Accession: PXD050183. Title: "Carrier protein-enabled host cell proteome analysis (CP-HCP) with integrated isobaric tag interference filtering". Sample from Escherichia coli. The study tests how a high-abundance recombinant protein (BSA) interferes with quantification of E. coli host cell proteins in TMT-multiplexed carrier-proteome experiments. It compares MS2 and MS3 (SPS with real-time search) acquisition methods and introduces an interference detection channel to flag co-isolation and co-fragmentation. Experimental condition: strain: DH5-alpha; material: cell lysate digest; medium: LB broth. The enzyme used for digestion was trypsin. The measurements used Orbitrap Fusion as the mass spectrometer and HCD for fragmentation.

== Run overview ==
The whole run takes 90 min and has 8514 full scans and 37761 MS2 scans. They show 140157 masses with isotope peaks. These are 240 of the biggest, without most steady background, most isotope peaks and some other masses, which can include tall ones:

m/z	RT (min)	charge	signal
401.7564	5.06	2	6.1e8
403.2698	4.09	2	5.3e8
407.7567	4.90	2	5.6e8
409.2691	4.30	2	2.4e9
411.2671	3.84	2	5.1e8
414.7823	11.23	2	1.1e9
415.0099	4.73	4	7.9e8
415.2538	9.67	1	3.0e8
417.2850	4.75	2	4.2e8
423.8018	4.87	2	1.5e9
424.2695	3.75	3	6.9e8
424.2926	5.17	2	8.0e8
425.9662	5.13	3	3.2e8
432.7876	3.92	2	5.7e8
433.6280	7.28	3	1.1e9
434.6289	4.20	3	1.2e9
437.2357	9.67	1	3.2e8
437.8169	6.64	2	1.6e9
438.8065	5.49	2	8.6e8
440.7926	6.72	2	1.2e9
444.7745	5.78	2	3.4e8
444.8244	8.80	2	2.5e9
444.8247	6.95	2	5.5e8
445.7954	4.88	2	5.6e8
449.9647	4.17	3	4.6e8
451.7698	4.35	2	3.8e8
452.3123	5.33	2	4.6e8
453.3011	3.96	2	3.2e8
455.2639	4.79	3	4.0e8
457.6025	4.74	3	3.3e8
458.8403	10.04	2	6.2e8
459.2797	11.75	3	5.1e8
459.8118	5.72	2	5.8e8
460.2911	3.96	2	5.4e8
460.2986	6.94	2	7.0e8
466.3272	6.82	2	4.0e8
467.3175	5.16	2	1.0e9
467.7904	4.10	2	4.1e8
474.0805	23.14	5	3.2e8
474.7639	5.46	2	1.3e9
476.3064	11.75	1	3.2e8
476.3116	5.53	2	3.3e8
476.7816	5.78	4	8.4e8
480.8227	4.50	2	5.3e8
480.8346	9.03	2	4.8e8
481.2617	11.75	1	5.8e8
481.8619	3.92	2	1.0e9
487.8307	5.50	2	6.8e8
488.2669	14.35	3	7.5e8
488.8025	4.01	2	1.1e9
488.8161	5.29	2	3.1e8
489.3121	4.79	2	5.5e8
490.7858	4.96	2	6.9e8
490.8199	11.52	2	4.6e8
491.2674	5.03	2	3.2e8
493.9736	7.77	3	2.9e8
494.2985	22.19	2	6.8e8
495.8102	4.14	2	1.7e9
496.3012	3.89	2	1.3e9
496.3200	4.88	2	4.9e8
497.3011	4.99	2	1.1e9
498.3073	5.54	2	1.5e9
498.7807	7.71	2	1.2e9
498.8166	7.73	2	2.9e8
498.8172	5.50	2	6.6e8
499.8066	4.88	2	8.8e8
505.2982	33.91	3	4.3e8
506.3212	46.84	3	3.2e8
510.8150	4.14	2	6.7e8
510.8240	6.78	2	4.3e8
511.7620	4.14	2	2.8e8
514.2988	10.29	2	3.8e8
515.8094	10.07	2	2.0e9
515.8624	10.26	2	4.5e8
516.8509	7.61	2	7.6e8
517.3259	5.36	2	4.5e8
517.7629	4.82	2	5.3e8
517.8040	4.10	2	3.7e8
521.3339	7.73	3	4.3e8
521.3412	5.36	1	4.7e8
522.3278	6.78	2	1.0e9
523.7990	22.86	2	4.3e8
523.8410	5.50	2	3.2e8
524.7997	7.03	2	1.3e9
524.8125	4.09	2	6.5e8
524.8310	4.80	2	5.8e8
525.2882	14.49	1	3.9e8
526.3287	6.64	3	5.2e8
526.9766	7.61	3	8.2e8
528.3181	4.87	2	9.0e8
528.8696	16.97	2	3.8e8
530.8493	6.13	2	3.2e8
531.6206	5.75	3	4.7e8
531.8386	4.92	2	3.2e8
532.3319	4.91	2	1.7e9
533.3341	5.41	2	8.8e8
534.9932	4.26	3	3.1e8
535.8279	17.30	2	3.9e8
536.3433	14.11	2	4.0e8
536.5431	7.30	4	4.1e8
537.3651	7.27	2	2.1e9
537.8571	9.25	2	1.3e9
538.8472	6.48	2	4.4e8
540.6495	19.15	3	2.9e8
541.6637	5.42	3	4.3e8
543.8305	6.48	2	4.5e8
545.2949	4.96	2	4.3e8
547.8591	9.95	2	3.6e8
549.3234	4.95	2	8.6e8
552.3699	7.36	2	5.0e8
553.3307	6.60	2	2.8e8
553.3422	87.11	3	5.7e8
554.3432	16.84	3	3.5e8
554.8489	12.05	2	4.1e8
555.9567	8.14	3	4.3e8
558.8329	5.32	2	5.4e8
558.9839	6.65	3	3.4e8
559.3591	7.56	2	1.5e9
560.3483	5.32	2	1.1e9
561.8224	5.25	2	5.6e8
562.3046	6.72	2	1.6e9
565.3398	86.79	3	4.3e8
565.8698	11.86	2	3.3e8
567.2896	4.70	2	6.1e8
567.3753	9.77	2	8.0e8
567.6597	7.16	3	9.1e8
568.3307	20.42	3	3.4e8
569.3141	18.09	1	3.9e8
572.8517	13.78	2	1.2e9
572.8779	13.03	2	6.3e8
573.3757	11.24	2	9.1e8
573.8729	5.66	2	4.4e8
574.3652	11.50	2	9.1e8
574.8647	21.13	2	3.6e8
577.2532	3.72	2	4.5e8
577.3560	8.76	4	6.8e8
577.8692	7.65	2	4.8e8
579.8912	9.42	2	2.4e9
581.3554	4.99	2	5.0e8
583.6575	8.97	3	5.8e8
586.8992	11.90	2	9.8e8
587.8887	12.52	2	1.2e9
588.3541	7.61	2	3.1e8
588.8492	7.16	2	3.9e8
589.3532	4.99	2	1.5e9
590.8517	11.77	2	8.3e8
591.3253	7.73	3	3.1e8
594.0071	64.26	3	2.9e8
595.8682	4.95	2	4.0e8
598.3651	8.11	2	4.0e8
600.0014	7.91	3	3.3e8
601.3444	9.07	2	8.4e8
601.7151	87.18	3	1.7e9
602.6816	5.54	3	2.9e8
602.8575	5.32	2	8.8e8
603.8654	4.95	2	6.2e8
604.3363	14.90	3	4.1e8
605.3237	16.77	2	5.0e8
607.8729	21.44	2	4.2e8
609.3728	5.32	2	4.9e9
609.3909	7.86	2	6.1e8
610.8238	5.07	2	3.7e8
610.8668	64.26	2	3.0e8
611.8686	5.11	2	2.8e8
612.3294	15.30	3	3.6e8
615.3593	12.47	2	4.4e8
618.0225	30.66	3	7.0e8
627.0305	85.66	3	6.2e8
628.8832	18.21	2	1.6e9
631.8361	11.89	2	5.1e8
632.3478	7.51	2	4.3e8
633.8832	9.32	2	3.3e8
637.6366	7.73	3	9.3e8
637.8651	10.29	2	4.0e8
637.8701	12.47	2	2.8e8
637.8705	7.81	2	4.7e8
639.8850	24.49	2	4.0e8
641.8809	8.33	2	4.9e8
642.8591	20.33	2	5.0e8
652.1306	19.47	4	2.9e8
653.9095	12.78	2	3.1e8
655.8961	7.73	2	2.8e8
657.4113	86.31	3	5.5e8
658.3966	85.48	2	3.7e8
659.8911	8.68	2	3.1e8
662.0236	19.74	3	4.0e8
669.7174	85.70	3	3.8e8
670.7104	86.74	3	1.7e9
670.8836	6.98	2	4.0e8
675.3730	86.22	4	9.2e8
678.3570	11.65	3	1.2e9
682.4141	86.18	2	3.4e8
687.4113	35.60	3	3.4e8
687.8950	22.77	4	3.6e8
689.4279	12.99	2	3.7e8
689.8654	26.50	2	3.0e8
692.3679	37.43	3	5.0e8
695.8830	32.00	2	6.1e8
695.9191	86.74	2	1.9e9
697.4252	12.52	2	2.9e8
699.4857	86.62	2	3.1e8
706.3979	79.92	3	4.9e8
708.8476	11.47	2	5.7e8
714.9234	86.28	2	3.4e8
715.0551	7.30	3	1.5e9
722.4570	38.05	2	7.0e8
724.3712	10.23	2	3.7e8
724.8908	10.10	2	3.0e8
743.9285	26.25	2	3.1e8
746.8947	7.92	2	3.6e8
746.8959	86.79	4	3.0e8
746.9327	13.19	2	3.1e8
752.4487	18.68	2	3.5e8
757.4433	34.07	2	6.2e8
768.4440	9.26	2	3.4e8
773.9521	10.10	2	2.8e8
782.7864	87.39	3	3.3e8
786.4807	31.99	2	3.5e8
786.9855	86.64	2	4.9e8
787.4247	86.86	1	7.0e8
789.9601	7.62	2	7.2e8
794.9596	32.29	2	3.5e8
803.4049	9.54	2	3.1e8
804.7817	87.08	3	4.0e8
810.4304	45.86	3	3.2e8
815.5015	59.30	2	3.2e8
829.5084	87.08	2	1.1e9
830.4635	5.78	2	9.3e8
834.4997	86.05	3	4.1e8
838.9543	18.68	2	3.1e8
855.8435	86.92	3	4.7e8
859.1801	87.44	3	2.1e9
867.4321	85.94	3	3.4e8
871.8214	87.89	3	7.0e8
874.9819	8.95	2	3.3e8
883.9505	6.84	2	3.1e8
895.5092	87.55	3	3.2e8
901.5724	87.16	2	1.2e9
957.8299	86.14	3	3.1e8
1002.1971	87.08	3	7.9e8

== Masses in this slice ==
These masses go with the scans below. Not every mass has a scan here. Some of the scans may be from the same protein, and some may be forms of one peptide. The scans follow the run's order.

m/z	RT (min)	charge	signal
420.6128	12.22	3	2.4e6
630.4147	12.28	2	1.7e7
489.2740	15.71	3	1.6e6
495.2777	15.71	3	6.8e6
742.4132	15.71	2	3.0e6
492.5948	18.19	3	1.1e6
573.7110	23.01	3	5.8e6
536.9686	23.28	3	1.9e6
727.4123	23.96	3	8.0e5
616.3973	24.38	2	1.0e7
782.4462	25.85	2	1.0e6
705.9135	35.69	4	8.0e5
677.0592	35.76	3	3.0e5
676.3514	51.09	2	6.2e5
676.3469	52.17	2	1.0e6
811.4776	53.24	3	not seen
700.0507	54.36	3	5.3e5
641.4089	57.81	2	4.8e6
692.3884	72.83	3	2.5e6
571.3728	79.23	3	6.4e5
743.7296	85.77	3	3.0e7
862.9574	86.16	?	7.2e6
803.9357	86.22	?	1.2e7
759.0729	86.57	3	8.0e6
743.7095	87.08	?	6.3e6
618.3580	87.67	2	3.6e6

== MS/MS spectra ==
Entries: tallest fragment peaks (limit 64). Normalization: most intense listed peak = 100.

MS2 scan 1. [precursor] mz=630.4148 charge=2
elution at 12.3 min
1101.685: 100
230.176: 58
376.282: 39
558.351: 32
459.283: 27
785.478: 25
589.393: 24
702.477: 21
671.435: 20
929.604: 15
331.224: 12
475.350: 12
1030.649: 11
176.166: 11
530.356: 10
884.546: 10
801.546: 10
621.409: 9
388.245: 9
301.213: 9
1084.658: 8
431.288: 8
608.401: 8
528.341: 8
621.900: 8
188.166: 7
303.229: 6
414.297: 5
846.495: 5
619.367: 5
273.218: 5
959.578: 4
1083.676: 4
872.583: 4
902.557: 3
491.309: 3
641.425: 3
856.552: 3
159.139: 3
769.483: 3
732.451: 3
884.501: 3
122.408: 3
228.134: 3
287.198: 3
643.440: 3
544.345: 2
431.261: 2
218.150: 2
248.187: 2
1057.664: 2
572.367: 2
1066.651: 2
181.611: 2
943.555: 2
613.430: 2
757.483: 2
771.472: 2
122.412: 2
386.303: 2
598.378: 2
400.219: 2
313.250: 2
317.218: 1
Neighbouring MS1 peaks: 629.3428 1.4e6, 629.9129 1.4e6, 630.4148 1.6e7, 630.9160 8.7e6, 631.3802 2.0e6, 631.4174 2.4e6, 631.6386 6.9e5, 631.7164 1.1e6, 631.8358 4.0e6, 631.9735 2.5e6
Fragment annotation:
m/z 376.282: y1
m/z 475.350: y2
m/z 589.393: y3
m/z 702.477: y4
m/z 801.546: y5
m/z 872.583: y6
m/z 929.604: y7
m/z 331.224: b1
m/z 388.245: b2
m/z 459.283: b3
m/z 558.351: b4
m/z 671.435: b5
m/z 785.478: b6
m/z 884.546: b7
m/z 572.367: y3-NH3
m/z 303.229: a1
m/z 431.288: a3
m/z 530.356: a4
m/z 643.440: a5
m/z 757.483: a6
m/z 856.552: a7
m/z 621.409: precursor-H2O++
m/z 621.900: precursor-NH3++
Ranking: {"[TMT6plex]-TGAVINVK[TMT6plex]": 0.99}

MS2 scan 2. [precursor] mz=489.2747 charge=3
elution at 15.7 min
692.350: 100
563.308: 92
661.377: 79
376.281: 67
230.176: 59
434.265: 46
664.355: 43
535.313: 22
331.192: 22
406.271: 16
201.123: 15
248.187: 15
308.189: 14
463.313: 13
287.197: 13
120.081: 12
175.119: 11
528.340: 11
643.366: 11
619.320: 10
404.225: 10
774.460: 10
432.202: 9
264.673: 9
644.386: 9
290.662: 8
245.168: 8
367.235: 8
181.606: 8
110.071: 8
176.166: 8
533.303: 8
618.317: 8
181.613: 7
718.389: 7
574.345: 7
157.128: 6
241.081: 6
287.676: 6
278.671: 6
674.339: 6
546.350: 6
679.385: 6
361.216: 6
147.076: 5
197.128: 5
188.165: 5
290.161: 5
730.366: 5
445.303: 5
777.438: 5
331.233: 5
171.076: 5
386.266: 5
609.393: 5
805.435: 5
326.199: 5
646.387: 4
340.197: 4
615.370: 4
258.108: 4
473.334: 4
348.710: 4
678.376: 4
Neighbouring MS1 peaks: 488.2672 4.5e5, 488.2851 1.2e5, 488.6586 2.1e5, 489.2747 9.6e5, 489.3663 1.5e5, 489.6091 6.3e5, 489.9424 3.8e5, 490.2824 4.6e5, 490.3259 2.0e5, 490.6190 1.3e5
Fragment annotation: no ion series assigned
Ranking: no confident match

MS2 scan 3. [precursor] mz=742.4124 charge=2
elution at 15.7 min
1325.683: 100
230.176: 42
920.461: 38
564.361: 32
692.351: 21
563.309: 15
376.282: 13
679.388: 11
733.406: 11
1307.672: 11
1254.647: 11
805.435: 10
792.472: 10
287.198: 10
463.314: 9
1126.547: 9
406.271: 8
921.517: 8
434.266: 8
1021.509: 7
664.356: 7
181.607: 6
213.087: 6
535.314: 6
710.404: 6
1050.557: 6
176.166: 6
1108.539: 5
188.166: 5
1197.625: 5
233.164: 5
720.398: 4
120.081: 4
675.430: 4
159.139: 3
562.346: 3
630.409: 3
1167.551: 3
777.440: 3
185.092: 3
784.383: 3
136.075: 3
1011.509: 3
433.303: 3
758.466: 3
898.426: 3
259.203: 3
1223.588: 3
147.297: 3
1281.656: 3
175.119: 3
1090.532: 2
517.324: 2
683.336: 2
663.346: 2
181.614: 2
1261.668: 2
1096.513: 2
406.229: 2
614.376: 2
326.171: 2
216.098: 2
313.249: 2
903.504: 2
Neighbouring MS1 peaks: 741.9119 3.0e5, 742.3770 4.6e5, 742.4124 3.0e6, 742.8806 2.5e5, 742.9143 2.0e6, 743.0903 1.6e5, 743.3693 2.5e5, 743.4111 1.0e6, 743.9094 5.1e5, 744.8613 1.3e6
Fragment annotation:
m/z 376.282: y1
m/z 463.314: y2
m/z 564.361: y3
m/z 679.388: y4
m/z 792.472: y5
m/z 921.517: y6
m/z 1050.557: y7
m/z 1197.625: y8
m/z 287.198: b1
m/z 434.266: b2
m/z 563.309: b3
m/z 692.351: b4
m/z 805.435: b5
m/z 920.461: b6
m/z 1021.509: b7
m/z 1108.539: b8
m/z 903.504: y6-H2O
m/z 1090.532: b8-H2O
m/z 259.203: a1
m/z 406.271: a2
m/z 535.314: a3
m/z 664.356: a4
m/z 777.440: a5
m/z 733.406: precursor-H2O++
m/z 120.081: immonium F
Ranking: {"[TMT6plex]-GFEELDTSK[TMT6plex]": 0.99}

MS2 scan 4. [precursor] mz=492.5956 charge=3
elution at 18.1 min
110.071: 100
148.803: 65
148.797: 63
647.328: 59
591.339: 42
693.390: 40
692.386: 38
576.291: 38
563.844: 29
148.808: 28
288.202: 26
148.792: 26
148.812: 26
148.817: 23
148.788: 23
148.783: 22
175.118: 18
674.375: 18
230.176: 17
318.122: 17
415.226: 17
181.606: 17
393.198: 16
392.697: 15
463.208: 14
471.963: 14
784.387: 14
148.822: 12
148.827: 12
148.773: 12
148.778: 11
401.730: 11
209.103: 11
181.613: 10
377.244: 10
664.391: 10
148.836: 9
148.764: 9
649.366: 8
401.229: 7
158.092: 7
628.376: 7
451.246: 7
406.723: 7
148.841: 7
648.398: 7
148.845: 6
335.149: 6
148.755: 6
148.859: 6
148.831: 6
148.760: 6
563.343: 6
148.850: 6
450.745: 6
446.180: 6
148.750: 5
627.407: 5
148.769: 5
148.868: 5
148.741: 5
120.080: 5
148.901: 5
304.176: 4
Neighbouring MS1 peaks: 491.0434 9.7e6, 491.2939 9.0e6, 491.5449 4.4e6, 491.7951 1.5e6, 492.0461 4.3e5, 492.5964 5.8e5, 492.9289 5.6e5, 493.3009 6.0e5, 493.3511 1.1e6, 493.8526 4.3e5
Fragment annotation:
m/z 175.118: y1
m/z 335.149: y2
m/z 463.208: y3
m/z 576.291: y4
m/z 647.328: y5
m/z 784.387: y6
m/z 392.697: y6++
m/z 591.339: b3
m/z 692.386: b4
m/z 415.226: b5++
m/z 450.745: b6++
m/z 158.092: y1-NH3
m/z 318.122: y2-NH3
m/z 446.180: y3-NH3
m/z 674.375: b4-H2O
m/z 563.343: a3
m/z 110.071: immonium H
m/z 120.080: immonium F
Ranking: {"[TMT6plex]-FDVTHALQC[Carbamidomethyl]R": 0.99}

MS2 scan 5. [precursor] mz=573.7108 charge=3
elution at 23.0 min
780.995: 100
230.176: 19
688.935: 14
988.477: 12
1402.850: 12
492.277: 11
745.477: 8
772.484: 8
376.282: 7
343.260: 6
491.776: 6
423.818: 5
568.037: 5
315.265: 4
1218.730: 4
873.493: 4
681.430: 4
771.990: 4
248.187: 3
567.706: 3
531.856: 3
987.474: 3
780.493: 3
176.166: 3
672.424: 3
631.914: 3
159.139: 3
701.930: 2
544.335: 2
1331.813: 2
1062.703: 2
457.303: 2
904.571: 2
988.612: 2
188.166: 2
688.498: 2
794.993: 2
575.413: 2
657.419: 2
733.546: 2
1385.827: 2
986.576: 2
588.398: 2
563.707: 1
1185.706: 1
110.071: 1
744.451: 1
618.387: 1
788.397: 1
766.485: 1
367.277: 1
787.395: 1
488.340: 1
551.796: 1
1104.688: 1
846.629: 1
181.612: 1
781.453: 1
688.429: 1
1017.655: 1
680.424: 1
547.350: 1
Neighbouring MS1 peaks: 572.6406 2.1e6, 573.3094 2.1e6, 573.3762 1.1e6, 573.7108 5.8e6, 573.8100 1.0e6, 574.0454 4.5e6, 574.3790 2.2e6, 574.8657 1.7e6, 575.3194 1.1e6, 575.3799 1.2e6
Fragment annotation:
m/z 376.282: y1
m/z 733.546: y2
m/z 367.277: y2++
m/z 846.629: y3
m/z 423.818: y3++
m/z 488.340: y4++
m/z 1062.703: y5
m/z 531.856: y5++
m/z 588.398: y6++
m/z 631.914: y7++
m/z 688.935: y8++
m/z 343.260: b1
m/z 457.303: b2
m/z 544.335: b3
m/z 657.419: b4
m/z 744.451: b5
m/z 873.493: b6
m/z 986.576: b7
m/z 672.424: b8++
m/z 680.424: y8-NH3++
m/z 315.265: a1
m/z 567.706: precursor-H2O+++
m/z 568.037: precursor-NH3+++
Ranking: {"[TMT6plex]-INSLSEIK[TMT6plex]K[TMT6plex]": 0.99}

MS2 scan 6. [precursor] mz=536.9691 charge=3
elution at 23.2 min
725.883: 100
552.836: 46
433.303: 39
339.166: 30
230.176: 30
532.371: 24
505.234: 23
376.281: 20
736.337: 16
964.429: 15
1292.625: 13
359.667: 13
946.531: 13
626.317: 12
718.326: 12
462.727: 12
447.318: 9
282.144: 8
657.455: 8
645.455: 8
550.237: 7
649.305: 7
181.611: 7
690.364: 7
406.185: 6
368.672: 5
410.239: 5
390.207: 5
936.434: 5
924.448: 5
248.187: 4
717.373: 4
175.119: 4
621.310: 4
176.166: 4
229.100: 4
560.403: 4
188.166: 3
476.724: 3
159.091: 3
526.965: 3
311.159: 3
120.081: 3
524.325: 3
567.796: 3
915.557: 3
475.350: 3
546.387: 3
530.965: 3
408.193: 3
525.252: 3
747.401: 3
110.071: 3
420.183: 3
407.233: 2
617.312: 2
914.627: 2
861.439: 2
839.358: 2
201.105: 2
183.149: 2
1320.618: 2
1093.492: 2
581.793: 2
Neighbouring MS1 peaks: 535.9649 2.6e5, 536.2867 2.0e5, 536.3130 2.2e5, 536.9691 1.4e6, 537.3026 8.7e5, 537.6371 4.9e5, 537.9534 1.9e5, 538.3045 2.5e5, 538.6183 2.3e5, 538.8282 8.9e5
Fragment annotation: no ion series assigned
Ranking: unassigned

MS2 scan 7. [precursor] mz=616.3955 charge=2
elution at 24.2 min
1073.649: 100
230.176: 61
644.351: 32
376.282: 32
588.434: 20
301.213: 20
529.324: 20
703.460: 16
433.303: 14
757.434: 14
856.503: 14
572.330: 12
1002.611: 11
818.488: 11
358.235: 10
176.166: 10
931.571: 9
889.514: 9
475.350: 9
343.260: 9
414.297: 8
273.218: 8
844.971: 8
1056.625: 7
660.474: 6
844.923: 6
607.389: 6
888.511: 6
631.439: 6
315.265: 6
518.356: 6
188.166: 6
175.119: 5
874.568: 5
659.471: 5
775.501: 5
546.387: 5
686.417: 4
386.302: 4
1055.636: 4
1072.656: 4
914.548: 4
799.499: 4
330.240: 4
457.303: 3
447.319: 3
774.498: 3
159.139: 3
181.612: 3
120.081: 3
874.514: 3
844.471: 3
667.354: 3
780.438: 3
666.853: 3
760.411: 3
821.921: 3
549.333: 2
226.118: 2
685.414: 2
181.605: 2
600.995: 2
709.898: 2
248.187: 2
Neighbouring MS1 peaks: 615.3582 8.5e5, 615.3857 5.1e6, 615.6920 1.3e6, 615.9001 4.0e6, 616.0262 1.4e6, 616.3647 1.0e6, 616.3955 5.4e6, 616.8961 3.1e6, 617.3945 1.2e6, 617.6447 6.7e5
Fragment annotation:
m/z 376.282: y1
m/z 475.350: y2
m/z 588.434: y3
m/z 703.460: y4
m/z 818.488: y5
m/z 931.571: y6
m/z 301.213: b1
m/z 414.297: b2
m/z 529.324: b3
m/z 644.351: b4
m/z 757.434: b5
m/z 856.503: b6
m/z 914.548: y6-NH3
m/z 273.218: a1
m/z 386.302: a2
m/z 607.389: precursor-H2O++
Ranking: {"[TMT6plex]-AIDDLVK[TMT6plex]": 0.99}

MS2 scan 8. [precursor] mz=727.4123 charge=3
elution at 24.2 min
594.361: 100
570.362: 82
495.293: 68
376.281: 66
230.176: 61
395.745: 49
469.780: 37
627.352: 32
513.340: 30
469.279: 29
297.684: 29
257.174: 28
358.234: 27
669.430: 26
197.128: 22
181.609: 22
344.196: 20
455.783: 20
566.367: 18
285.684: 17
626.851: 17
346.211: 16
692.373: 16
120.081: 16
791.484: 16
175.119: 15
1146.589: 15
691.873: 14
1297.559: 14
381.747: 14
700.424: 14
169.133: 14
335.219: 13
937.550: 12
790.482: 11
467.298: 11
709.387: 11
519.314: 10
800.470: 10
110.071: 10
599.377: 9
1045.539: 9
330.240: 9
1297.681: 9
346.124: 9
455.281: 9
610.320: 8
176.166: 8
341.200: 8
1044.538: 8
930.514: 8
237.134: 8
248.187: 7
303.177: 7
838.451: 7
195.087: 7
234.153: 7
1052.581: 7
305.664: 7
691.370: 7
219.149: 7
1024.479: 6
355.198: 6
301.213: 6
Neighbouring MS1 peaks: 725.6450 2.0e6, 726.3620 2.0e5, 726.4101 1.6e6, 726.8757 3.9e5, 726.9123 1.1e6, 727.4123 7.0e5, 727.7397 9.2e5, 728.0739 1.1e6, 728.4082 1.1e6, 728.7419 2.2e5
Fragment annotation: no ion series assigned
Ranking: no peptide assigned

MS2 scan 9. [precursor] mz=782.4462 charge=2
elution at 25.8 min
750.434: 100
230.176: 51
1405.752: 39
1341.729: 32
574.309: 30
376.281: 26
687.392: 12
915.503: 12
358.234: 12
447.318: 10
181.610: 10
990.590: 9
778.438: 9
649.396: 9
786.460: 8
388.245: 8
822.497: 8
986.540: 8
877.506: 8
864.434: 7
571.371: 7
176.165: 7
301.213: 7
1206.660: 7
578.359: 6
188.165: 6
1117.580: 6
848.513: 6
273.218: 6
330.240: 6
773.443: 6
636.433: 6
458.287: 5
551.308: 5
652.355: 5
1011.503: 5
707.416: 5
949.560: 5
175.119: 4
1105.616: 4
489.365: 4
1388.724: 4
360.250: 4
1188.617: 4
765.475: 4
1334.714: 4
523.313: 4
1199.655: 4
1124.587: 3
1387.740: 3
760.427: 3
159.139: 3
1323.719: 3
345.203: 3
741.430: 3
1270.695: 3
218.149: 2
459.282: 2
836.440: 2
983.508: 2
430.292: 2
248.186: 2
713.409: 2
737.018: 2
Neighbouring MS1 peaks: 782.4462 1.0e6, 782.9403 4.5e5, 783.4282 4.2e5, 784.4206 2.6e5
Fragment annotation:
m/z 376.281: y1
m/z 447.318: y2
m/z 578.359: y3
m/z 649.396: y4
m/z 778.438: y5
m/z 877.506: y6
m/z 990.590: y7
m/z 1105.616: y8
m/z 1206.660: y9
m/z 358.234: b1
m/z 459.282: b2
m/z 574.309: b3
m/z 687.392: b4
m/z 786.460: b5
m/z 915.503: b6
m/z 986.540: b7
m/z 1117.580: b8
m/z 1188.617: b9
m/z 430.292: y2-NH3
m/z 760.427: y5-H2O
m/z 330.240: a1
m/z 773.443: precursor-H2O++
Ranking: {"[TMT6plex]-QTDLVEAMAK[TMT6plex]": 0.99}

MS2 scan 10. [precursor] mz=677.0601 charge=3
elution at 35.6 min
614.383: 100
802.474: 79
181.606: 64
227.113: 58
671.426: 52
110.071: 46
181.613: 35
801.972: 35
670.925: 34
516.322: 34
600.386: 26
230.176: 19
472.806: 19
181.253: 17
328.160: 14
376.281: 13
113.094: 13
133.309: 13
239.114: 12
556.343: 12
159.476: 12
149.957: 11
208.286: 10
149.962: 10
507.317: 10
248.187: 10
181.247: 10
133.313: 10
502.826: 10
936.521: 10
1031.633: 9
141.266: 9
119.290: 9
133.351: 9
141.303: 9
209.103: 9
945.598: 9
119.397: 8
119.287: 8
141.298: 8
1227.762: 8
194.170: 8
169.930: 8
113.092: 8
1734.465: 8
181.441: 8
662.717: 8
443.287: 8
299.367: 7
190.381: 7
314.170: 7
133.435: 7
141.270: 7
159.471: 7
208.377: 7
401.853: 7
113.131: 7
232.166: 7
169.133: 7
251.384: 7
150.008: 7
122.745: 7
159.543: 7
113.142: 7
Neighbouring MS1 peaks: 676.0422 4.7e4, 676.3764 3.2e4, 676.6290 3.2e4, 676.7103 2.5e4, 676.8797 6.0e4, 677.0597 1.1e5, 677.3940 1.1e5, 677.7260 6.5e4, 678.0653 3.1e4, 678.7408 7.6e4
Fragment annotation:
m/z 227.113: y2
m/z 328.160: y3
m/z 472.806: b5++
m/z 1031.633: b6
m/z 516.322: b6++
m/z 1227.762: b8
m/z 614.383: b8++
m/z 670.925: b9++
m/z 801.972: b11++
m/z 507.317: b6-H2O++
m/z 110.071: immonium H
m/z 671.426: b9++ isotope
Ranking: {"[TMT6plex]-K[TMT6plex]VSGNSPVIFDVTHA": 0.99}

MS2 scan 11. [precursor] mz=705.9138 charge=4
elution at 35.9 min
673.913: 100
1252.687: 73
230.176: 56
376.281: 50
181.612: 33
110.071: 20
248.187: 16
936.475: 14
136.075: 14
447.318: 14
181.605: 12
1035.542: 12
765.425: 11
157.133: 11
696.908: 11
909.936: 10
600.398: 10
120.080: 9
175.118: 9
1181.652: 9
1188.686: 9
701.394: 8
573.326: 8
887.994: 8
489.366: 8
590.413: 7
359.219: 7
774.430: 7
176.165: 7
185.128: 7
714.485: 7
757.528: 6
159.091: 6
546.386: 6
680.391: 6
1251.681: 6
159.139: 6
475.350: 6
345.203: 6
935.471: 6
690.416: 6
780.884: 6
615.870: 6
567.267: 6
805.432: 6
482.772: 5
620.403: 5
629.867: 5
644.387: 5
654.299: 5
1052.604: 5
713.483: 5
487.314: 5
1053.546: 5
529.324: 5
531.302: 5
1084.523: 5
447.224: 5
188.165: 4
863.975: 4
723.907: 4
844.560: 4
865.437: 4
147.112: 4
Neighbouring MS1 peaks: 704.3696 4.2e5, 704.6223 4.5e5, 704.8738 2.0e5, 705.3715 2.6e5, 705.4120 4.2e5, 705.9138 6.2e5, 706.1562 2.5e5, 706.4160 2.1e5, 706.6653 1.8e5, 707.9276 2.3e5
Fragment annotation:
m/z 376.281: y1
m/z 489.366: y2
m/z 590.413: y3
m/z 573.326: b6++
m/z 629.867: b7++
m/z 680.391: b8++
m/z 723.907: b9++
m/z 774.430: b10++
m/z 887.994: b12++
m/z 765.425: b10-H2O++
Ranking: {"[TMT6plex]-NK[TMT6plex]NESNITSTLNISQQTLK[TMT6plex]": 0.95}

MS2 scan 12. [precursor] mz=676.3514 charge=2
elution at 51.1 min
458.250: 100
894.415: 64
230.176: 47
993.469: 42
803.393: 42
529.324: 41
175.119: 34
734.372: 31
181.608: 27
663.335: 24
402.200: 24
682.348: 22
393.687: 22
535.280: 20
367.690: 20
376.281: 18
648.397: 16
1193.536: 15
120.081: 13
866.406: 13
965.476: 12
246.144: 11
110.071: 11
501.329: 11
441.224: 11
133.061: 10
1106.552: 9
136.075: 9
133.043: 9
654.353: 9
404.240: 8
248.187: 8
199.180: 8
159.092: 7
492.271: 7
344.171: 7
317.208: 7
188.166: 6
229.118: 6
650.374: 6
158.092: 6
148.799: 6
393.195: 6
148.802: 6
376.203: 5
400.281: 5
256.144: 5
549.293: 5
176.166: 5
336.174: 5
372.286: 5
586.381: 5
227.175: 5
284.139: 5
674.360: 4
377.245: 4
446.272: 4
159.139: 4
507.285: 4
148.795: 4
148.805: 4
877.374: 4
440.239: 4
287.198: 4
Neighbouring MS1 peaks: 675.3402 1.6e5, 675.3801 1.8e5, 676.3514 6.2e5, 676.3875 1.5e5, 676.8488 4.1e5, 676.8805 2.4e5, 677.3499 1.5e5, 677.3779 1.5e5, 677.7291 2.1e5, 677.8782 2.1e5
Fragment annotation:
m/z 175.119: y1
m/z 458.250: y3
m/z 317.208: b1
m/z 404.240: b2
m/z 535.280: b3
m/z 682.348: b4
m/z 894.415: b6
m/z 158.092: y1-NH3
m/z 344.171: y2-NH3
m/z 441.224: y3-NH3
m/z 507.285: a3
m/z 654.353: a4
m/z 120.081: immonium F
m/z 159.092: immonium W
Ranking: {"[TMT6plex]-SSMFPDPWR": 0.90}

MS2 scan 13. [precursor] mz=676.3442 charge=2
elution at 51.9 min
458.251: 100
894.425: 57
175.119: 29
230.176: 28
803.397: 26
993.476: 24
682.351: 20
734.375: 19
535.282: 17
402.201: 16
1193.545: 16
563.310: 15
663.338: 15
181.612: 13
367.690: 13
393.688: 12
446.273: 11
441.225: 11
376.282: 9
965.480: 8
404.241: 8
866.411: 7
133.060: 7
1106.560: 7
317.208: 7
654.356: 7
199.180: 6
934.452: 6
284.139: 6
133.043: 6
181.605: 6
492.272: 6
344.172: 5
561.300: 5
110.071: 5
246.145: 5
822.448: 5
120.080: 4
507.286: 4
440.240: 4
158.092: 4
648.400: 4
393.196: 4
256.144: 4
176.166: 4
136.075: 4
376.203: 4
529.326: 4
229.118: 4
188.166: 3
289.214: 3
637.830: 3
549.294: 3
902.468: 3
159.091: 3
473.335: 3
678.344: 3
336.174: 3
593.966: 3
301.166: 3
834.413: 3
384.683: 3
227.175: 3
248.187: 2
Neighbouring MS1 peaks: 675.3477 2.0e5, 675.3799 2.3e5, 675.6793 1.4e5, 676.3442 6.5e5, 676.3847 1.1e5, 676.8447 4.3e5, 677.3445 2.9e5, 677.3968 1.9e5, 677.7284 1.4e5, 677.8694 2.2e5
Same precursor as scan 12. Recurring here: scan 12's b1, b2, b3, b4, b6, y1 and y3.
Fragment annotation:
m/z 175.119: y1
m/z 458.251: y3
m/z 317.208: b1
m/z 404.241: b2
m/z 535.282: b3
m/z 682.351: b4
m/z 894.425: b6
m/z 158.092: y1-NH3
m/z 344.172: y2-NH3
m/z 441.225: y3-NH3
m/z 289.214: a1
m/z 507.286: a3
m/z 654.356: a4
m/z 120.080: immonium F
m/z 159.091: immonium W
Ranking: {"[TMT6plex]-SSMFPDPWR": 0.95}

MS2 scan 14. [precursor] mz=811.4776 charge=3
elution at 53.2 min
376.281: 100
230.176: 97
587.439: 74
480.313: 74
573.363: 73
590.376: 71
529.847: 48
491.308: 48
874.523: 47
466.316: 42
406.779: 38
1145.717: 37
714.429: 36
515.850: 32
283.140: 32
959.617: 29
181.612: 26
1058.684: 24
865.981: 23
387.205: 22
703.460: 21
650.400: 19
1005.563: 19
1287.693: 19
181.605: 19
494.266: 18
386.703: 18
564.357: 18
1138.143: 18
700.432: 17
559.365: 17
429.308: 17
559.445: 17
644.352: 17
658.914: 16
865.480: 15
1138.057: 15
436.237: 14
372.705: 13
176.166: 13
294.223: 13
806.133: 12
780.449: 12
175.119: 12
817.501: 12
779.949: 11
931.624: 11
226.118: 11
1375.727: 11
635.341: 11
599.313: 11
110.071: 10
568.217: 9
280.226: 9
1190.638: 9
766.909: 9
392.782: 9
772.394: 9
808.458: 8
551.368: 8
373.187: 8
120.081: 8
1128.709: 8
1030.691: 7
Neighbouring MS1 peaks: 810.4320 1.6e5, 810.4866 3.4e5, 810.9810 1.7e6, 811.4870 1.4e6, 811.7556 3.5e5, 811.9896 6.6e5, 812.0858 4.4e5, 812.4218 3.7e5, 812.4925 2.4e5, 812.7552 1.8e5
Fragment annotation:
m/z 376.281: y1
m/z 491.308: y2
m/z 590.376: y3
m/z 703.460: y4
m/z 817.501: y5
m/z 874.523: y6
m/z 1005.563: y7
m/z 1190.638: y9
m/z 1287.693: y10
m/z 644.352: y10++
m/z 587.439: b1
m/z 294.223: b1++
m/z 406.779: b3++
m/z 959.617: b4
m/z 480.313: b4++
m/z 1058.684: b5
m/z 529.847: b5++
m/z 1145.717: b6
m/z 573.363: b6++
m/z 650.400: b8++
m/z 714.429: b9++
m/z 779.949: b10++
m/z 808.458: b11++
m/z 865.480: b12++
m/z 635.341: y10-H2O++
m/z 865.981: y14-H2O++
m/z 1128.709: b6-NH3
m/z 564.357: b6-H2O++
m/z 559.445: a1
m/z 931.624: a4
m/z 1030.691: a5
m/z 226.118: int PQ
m/z 283.140: int PGQ
m/z 373.187: int PQF
m/z 120.081: immonium F
m/z 780.449: b10++ isotope
Ranking: {"[TMT6plex]-K[TMT6plex]PQFVSPGQMGNIVDK[TMT6plex]": 0.99}

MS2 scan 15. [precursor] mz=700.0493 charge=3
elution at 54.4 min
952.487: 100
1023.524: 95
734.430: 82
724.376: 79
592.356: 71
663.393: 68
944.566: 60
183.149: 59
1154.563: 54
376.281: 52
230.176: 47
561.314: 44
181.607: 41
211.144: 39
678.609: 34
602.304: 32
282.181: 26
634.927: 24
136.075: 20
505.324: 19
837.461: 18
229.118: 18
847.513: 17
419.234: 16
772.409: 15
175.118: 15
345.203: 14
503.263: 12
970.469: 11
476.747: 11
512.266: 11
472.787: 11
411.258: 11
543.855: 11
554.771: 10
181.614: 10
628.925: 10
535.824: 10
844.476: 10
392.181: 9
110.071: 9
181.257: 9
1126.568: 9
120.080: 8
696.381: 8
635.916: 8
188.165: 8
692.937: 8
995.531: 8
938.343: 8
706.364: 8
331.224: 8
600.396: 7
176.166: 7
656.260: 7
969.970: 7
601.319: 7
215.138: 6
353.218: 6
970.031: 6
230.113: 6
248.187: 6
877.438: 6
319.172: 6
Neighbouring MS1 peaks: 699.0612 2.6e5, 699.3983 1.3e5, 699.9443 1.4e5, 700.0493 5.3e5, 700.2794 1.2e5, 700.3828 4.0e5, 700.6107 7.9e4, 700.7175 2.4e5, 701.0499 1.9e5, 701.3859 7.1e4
Fragment annotation:
m/z 376.281: y1
m/z 505.324: y2
m/z 592.356: y3
m/z 663.393: y4
m/z 734.430: y5
m/z 847.513: y6
m/z 944.566: y7
m/z 472.787: y7++
m/z 331.224: b1
m/z 561.314: b3
m/z 724.376: b4
m/z 837.461: b5
m/z 952.487: b6
m/z 1023.524: b7
m/z 1154.563: b8
m/z 706.364: b4-H2O
m/z 696.381: a4
m/z 995.531: a7
m/z 1126.568: a8
m/z 183.149: int PI-CO
m/z 211.144: int PI
m/z 229.118: int ID
m/z 230.113: int AAS
m/z 282.181: int PIA
m/z 353.218: int PIAA
m/z 392.181: int YID
m/z 136.075: immonium Y
Ranking: {"[TMT6plex]-TTEYIDAMPIAASEK[TMT6plex]": 0.99}

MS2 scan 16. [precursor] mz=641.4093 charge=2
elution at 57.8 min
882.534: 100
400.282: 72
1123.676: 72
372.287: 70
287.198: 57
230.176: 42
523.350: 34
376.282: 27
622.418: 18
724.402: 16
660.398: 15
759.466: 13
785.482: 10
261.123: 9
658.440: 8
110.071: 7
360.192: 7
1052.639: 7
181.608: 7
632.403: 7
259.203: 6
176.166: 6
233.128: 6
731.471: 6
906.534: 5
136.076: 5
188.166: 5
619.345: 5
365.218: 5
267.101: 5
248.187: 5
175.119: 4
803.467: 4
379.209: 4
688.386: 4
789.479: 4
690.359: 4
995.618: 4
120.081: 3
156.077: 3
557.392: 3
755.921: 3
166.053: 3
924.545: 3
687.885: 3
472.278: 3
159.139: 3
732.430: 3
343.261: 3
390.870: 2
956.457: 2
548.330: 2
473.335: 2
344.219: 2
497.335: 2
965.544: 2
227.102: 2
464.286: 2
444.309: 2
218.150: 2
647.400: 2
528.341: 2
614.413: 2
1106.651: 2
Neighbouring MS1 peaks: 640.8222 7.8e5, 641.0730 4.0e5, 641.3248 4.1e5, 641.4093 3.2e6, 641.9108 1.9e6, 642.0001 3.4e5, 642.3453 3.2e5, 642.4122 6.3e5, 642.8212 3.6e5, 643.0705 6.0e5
Fragment annotation:
m/z 376.282: y1
m/z 523.350: y2
m/z 622.418: y3
m/z 785.482: y4
m/z 882.534: y5
m/z 995.618: y6
m/z 287.198: b1
m/z 400.282: b2
m/z 497.335: b3
m/z 660.398: b4
m/z 759.466: b5
m/z 906.534: b6
m/z 259.203: a1
m/z 372.287: a2
m/z 731.471: a5
m/z 632.403: precursor-H2O++
m/z 120.081: immonium F
m/z 136.076: immonium Y
Ranking: {"[TMT6plex]-GIPYVFK[TMT6plex]": 0.99}

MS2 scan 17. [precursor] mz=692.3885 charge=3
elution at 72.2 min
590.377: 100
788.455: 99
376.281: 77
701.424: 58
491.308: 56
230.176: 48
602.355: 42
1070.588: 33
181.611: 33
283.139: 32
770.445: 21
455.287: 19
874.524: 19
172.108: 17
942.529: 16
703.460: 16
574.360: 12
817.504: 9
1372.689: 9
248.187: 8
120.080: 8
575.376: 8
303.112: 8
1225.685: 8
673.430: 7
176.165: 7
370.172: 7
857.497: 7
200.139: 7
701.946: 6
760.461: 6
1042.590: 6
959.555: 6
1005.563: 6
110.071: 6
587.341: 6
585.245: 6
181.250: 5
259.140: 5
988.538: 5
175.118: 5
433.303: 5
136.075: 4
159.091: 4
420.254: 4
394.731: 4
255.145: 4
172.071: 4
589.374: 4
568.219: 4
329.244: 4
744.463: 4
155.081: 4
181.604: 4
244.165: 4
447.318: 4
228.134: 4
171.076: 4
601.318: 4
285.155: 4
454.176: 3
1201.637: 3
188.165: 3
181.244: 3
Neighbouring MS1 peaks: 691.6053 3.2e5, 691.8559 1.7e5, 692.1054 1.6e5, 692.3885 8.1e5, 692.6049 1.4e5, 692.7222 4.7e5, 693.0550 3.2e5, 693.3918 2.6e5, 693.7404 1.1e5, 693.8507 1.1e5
Compared with scan 14, this peptide measures about 357.27 Da lighter. The peaks in common include scan 14's y1, y2, y3, y4, y5, y6 and y7. Moved by the same mass: that scan's b4 to 602.355 (b3 here), b5 to 701.424 (b4 here), b6 to 788.455 (b5 here).
Fragment annotation:
m/z 376.281: y1
m/z 491.308: y2
m/z 590.377: y3
m/z 703.460: y4
m/z 817.504: y5
m/z 874.524: y6
m/z 1005.563: y7
m/z 455.287: b2
m/z 602.355: b3
m/z 701.424: b4
m/z 788.455: b5
m/z 942.529: b7
m/z 1070.588: b8
m/z 1201.637: b9
m/z 1372.689: b11
m/z 857.497: y6-NH3
m/z 988.538: y7-NH3
m/z 770.445: b5-H2O
m/z 574.360: a3
m/z 673.430: a4
m/z 760.461: a5
m/z 1042.590: a8
m/z 155.081: int PG
m/z 172.071: int GN
m/z 200.139: int NI-CO
m/z 228.134: int NI
m/z 285.155: int GNI
m/z 585.245: int PGQMGN
m/z 120.080: immonium F
Ranking: {"[TMT6plex]-PQFVSPGQMGNIVDK[TMT6plex]": 0.99}

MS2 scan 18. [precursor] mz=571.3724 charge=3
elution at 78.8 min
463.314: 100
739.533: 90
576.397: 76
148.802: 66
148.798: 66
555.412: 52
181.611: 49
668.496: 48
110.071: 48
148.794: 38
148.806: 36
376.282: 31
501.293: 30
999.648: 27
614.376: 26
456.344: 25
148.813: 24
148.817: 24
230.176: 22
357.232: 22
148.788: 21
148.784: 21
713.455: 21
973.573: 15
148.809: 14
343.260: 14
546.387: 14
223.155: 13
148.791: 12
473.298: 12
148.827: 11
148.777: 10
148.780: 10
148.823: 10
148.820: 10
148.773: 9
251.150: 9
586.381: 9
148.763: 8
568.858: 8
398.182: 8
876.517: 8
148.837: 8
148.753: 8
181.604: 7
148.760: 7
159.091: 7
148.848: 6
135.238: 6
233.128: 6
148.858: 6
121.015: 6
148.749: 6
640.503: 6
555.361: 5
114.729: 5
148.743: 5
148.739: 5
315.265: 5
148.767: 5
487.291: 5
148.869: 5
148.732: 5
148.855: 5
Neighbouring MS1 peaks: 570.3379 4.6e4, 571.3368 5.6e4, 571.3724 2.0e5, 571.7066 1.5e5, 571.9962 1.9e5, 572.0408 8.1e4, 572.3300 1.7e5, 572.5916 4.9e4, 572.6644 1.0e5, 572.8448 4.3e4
Fragment annotation:
m/z 376.282: y1
m/z 463.314: y2
m/z 576.397: y3
m/z 713.455: y4
m/z 357.232: y4++
m/z 876.517: y5
m/z 973.573: y6
m/z 487.291: y6++
m/z 343.260: b1
m/z 456.344: b2
m/z 555.412: b3
m/z 668.496: b4
m/z 739.533: b5
m/z 999.648: b7
m/z 568.858: b8++
m/z 223.155: y2-H2O++
m/z 315.265: a1
m/z 640.503: a4
m/z 251.150: int HI
m/z 110.071: immonium H
Ranking: {"[TMT6plex]-IIVLAPYHISK[TMT6plex]": 0.99}

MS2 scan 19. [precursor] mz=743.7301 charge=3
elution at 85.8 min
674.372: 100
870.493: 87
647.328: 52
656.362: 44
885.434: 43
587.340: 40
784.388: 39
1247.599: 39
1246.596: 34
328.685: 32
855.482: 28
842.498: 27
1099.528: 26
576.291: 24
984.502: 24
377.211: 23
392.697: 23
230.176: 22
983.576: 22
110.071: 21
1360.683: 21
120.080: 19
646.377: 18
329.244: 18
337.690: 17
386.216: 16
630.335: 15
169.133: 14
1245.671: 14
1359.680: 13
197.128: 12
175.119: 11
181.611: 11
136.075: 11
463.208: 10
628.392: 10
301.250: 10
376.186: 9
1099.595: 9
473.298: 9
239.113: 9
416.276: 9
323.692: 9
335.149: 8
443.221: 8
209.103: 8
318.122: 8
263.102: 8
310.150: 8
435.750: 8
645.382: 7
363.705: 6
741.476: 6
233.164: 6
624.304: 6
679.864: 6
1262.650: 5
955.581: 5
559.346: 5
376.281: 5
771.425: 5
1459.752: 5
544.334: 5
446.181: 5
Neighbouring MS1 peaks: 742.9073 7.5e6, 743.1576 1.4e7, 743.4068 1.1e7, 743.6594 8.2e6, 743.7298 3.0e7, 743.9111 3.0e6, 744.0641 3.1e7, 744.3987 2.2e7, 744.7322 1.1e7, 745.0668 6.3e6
Relative to scan 4, this peptide measures about 753.40 Da heavier. Recurring here: that scan's y1, y2, y3, y4, y5, y6 and y6++.
Fragment annotation:
m/z 175.119: y1
m/z 335.149: y2
m/z 463.208: y3
m/z 576.291: y4
m/z 647.328: y5
m/z 784.388: y6
m/z 392.697: y6++
m/z 885.434: y7
m/z 443.221: y7++
m/z 984.502: y8
m/z 1099.528: y9
m/z 1246.596: y10
m/z 1359.680: y11
m/z 587.340: b4
m/z 674.372: b5
m/z 771.425: b6
m/z 870.493: b7
m/z 983.576: b8
m/z 1245.671: b10
m/z 318.122: y2-NH3
m/z 446.181: y3-NH3
m/z 656.362: b5-H2O
m/z 842.498: a7
m/z 955.581: a8
m/z 169.133: int PV-CO
m/z 197.128: int PV
m/z 209.103: int HA
m/z 239.113: int TH
m/z 263.102: int FD
m/z 310.150: int THA
m/z 376.186: int IFD
m/z 110.071: immonium H
m/z 120.080: immonium F
m/z 1247.599: y10 isotope
m/z 1360.683: y11 isotope
Ranking: {"[TMT6plex]-VSGNSPVIFDVTHALQC[Carbamidomethyl]R": 0.99}

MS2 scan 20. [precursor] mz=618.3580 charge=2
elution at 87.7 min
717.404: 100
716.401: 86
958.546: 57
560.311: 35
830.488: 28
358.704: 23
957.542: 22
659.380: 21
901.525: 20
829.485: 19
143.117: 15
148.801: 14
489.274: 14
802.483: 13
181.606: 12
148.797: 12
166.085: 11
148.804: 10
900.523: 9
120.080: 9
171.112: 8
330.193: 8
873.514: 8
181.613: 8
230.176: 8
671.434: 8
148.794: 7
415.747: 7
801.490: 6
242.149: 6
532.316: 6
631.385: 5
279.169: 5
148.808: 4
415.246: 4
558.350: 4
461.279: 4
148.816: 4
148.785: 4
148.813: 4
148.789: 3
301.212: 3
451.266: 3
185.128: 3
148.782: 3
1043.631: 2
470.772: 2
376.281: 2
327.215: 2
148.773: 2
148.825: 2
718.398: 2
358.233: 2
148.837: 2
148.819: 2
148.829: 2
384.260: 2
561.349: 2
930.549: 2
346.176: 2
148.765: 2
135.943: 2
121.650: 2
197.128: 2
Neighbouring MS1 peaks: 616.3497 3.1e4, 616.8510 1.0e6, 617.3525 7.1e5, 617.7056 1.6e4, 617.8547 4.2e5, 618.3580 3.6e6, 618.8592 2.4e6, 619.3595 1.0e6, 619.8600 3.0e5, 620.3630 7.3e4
Fragment annotation:
m/z 166.085: y1
m/z 279.169: y2
m/z 301.212: b1
m/z 358.233: b2
m/z 489.274: b3
m/z 560.311: b4
m/z 659.380: b5
m/z 716.401: b6
m/z 829.485: b7
m/z 900.523: b8
m/z 957.542: b9
m/z 461.279: a3
m/z 532.316: a4
m/z 631.385: a5
m/z 801.490: a7
m/z 120.080: immonium F
Ranking: {"[TMT6plex]-AGMAVGLAGLF": 0.99}

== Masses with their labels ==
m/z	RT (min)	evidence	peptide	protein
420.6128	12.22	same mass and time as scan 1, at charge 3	[TMT6plex]-TGAVINVK[TMT6plex]	kdsA
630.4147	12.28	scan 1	[TMT6plex]-TGAVINVK[TMT6plex]	kdsA
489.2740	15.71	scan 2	unassigned	-
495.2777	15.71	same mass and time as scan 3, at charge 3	[TMT6plex]-GFEELDTSK[TMT6plex]	kdsA
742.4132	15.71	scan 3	[TMT6plex]-GFEELDTSK[TMT6plex]	kdsA
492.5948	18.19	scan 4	[TMT6plex]-FDVTHALQC[Carbamidomethyl]R	kdsA
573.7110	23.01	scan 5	[TMT6plex]-INSLSEIK[TMT6plex]K[TMT6plex]	gadE
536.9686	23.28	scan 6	unassigned	-
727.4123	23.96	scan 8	unassigned	-
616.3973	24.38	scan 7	[TMT6plex]-AIDDLVK[TMT6plex]	kdsA
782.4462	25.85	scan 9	[TMT6plex]-QTDLVEAMAK[TMT6plex]	kdsA
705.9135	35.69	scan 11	[TMT6plex]-NK[TMT6plex]NESNITSTLNISQQTLK[TMT6plex]	gadE
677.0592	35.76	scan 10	[TMT6plex]-K[TMT6plex]VSGNSPVIFDVTHA	kdsA
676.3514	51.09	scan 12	[TMT6plex]-SSMFPDPWR	mdoH
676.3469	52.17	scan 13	[TMT6plex]-SSMFPDPWR	mdoH
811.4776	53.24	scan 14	[TMT6plex]-K[TMT6plex]PQFVSPGQMGNIVDK[TMT6plex]	kdsA
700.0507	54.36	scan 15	[TMT6plex]-TTEYIDAMPIAASEK[TMT6plex]	mdoH
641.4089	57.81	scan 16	[TMT6plex]-GIPYVFK[TMT6plex]	kdsA
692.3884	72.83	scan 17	[TMT6plex]-PQFVSPGQMGNIVDK[TMT6plex]	kdsA
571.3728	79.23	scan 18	[TMT6plex]-IIVLAPYHISK[TMT6plex]	gadE
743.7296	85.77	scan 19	[TMT6plex]-VSGNSPVIFDVTHALQC[Carbamidomethyl]R	kdsA
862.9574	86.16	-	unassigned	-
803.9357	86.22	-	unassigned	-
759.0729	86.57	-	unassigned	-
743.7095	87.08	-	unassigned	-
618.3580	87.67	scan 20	[TMT6plex]-AGMAVGLAGLF	kdsA

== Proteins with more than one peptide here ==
- Scans 1, 3, 4, 7, 9, 10, 14, 16, 17, 19 and 20: 11 peptides of 2-dehydro-3-deoxyphosphooctonate aldolase (kdsA, Q8XDE7). These scans cover residues 49-55, 121-154, 189-207, 227-237 and 269-284 of its 284 residues.
- Scans 5, 11 and 18: 3 peptides of Transcriptional regulator GadE (gadE, P63206). These scans cover residues 27-35, 69-79 and 130-148 of its 175 residues.
- Scans 12, 13 and 15: 2 peptides of Glucans biosynthesis glucosyltransferase H (mdoH, P62518). These scans cover residues 4-18 and 87-95 of its 847 residues.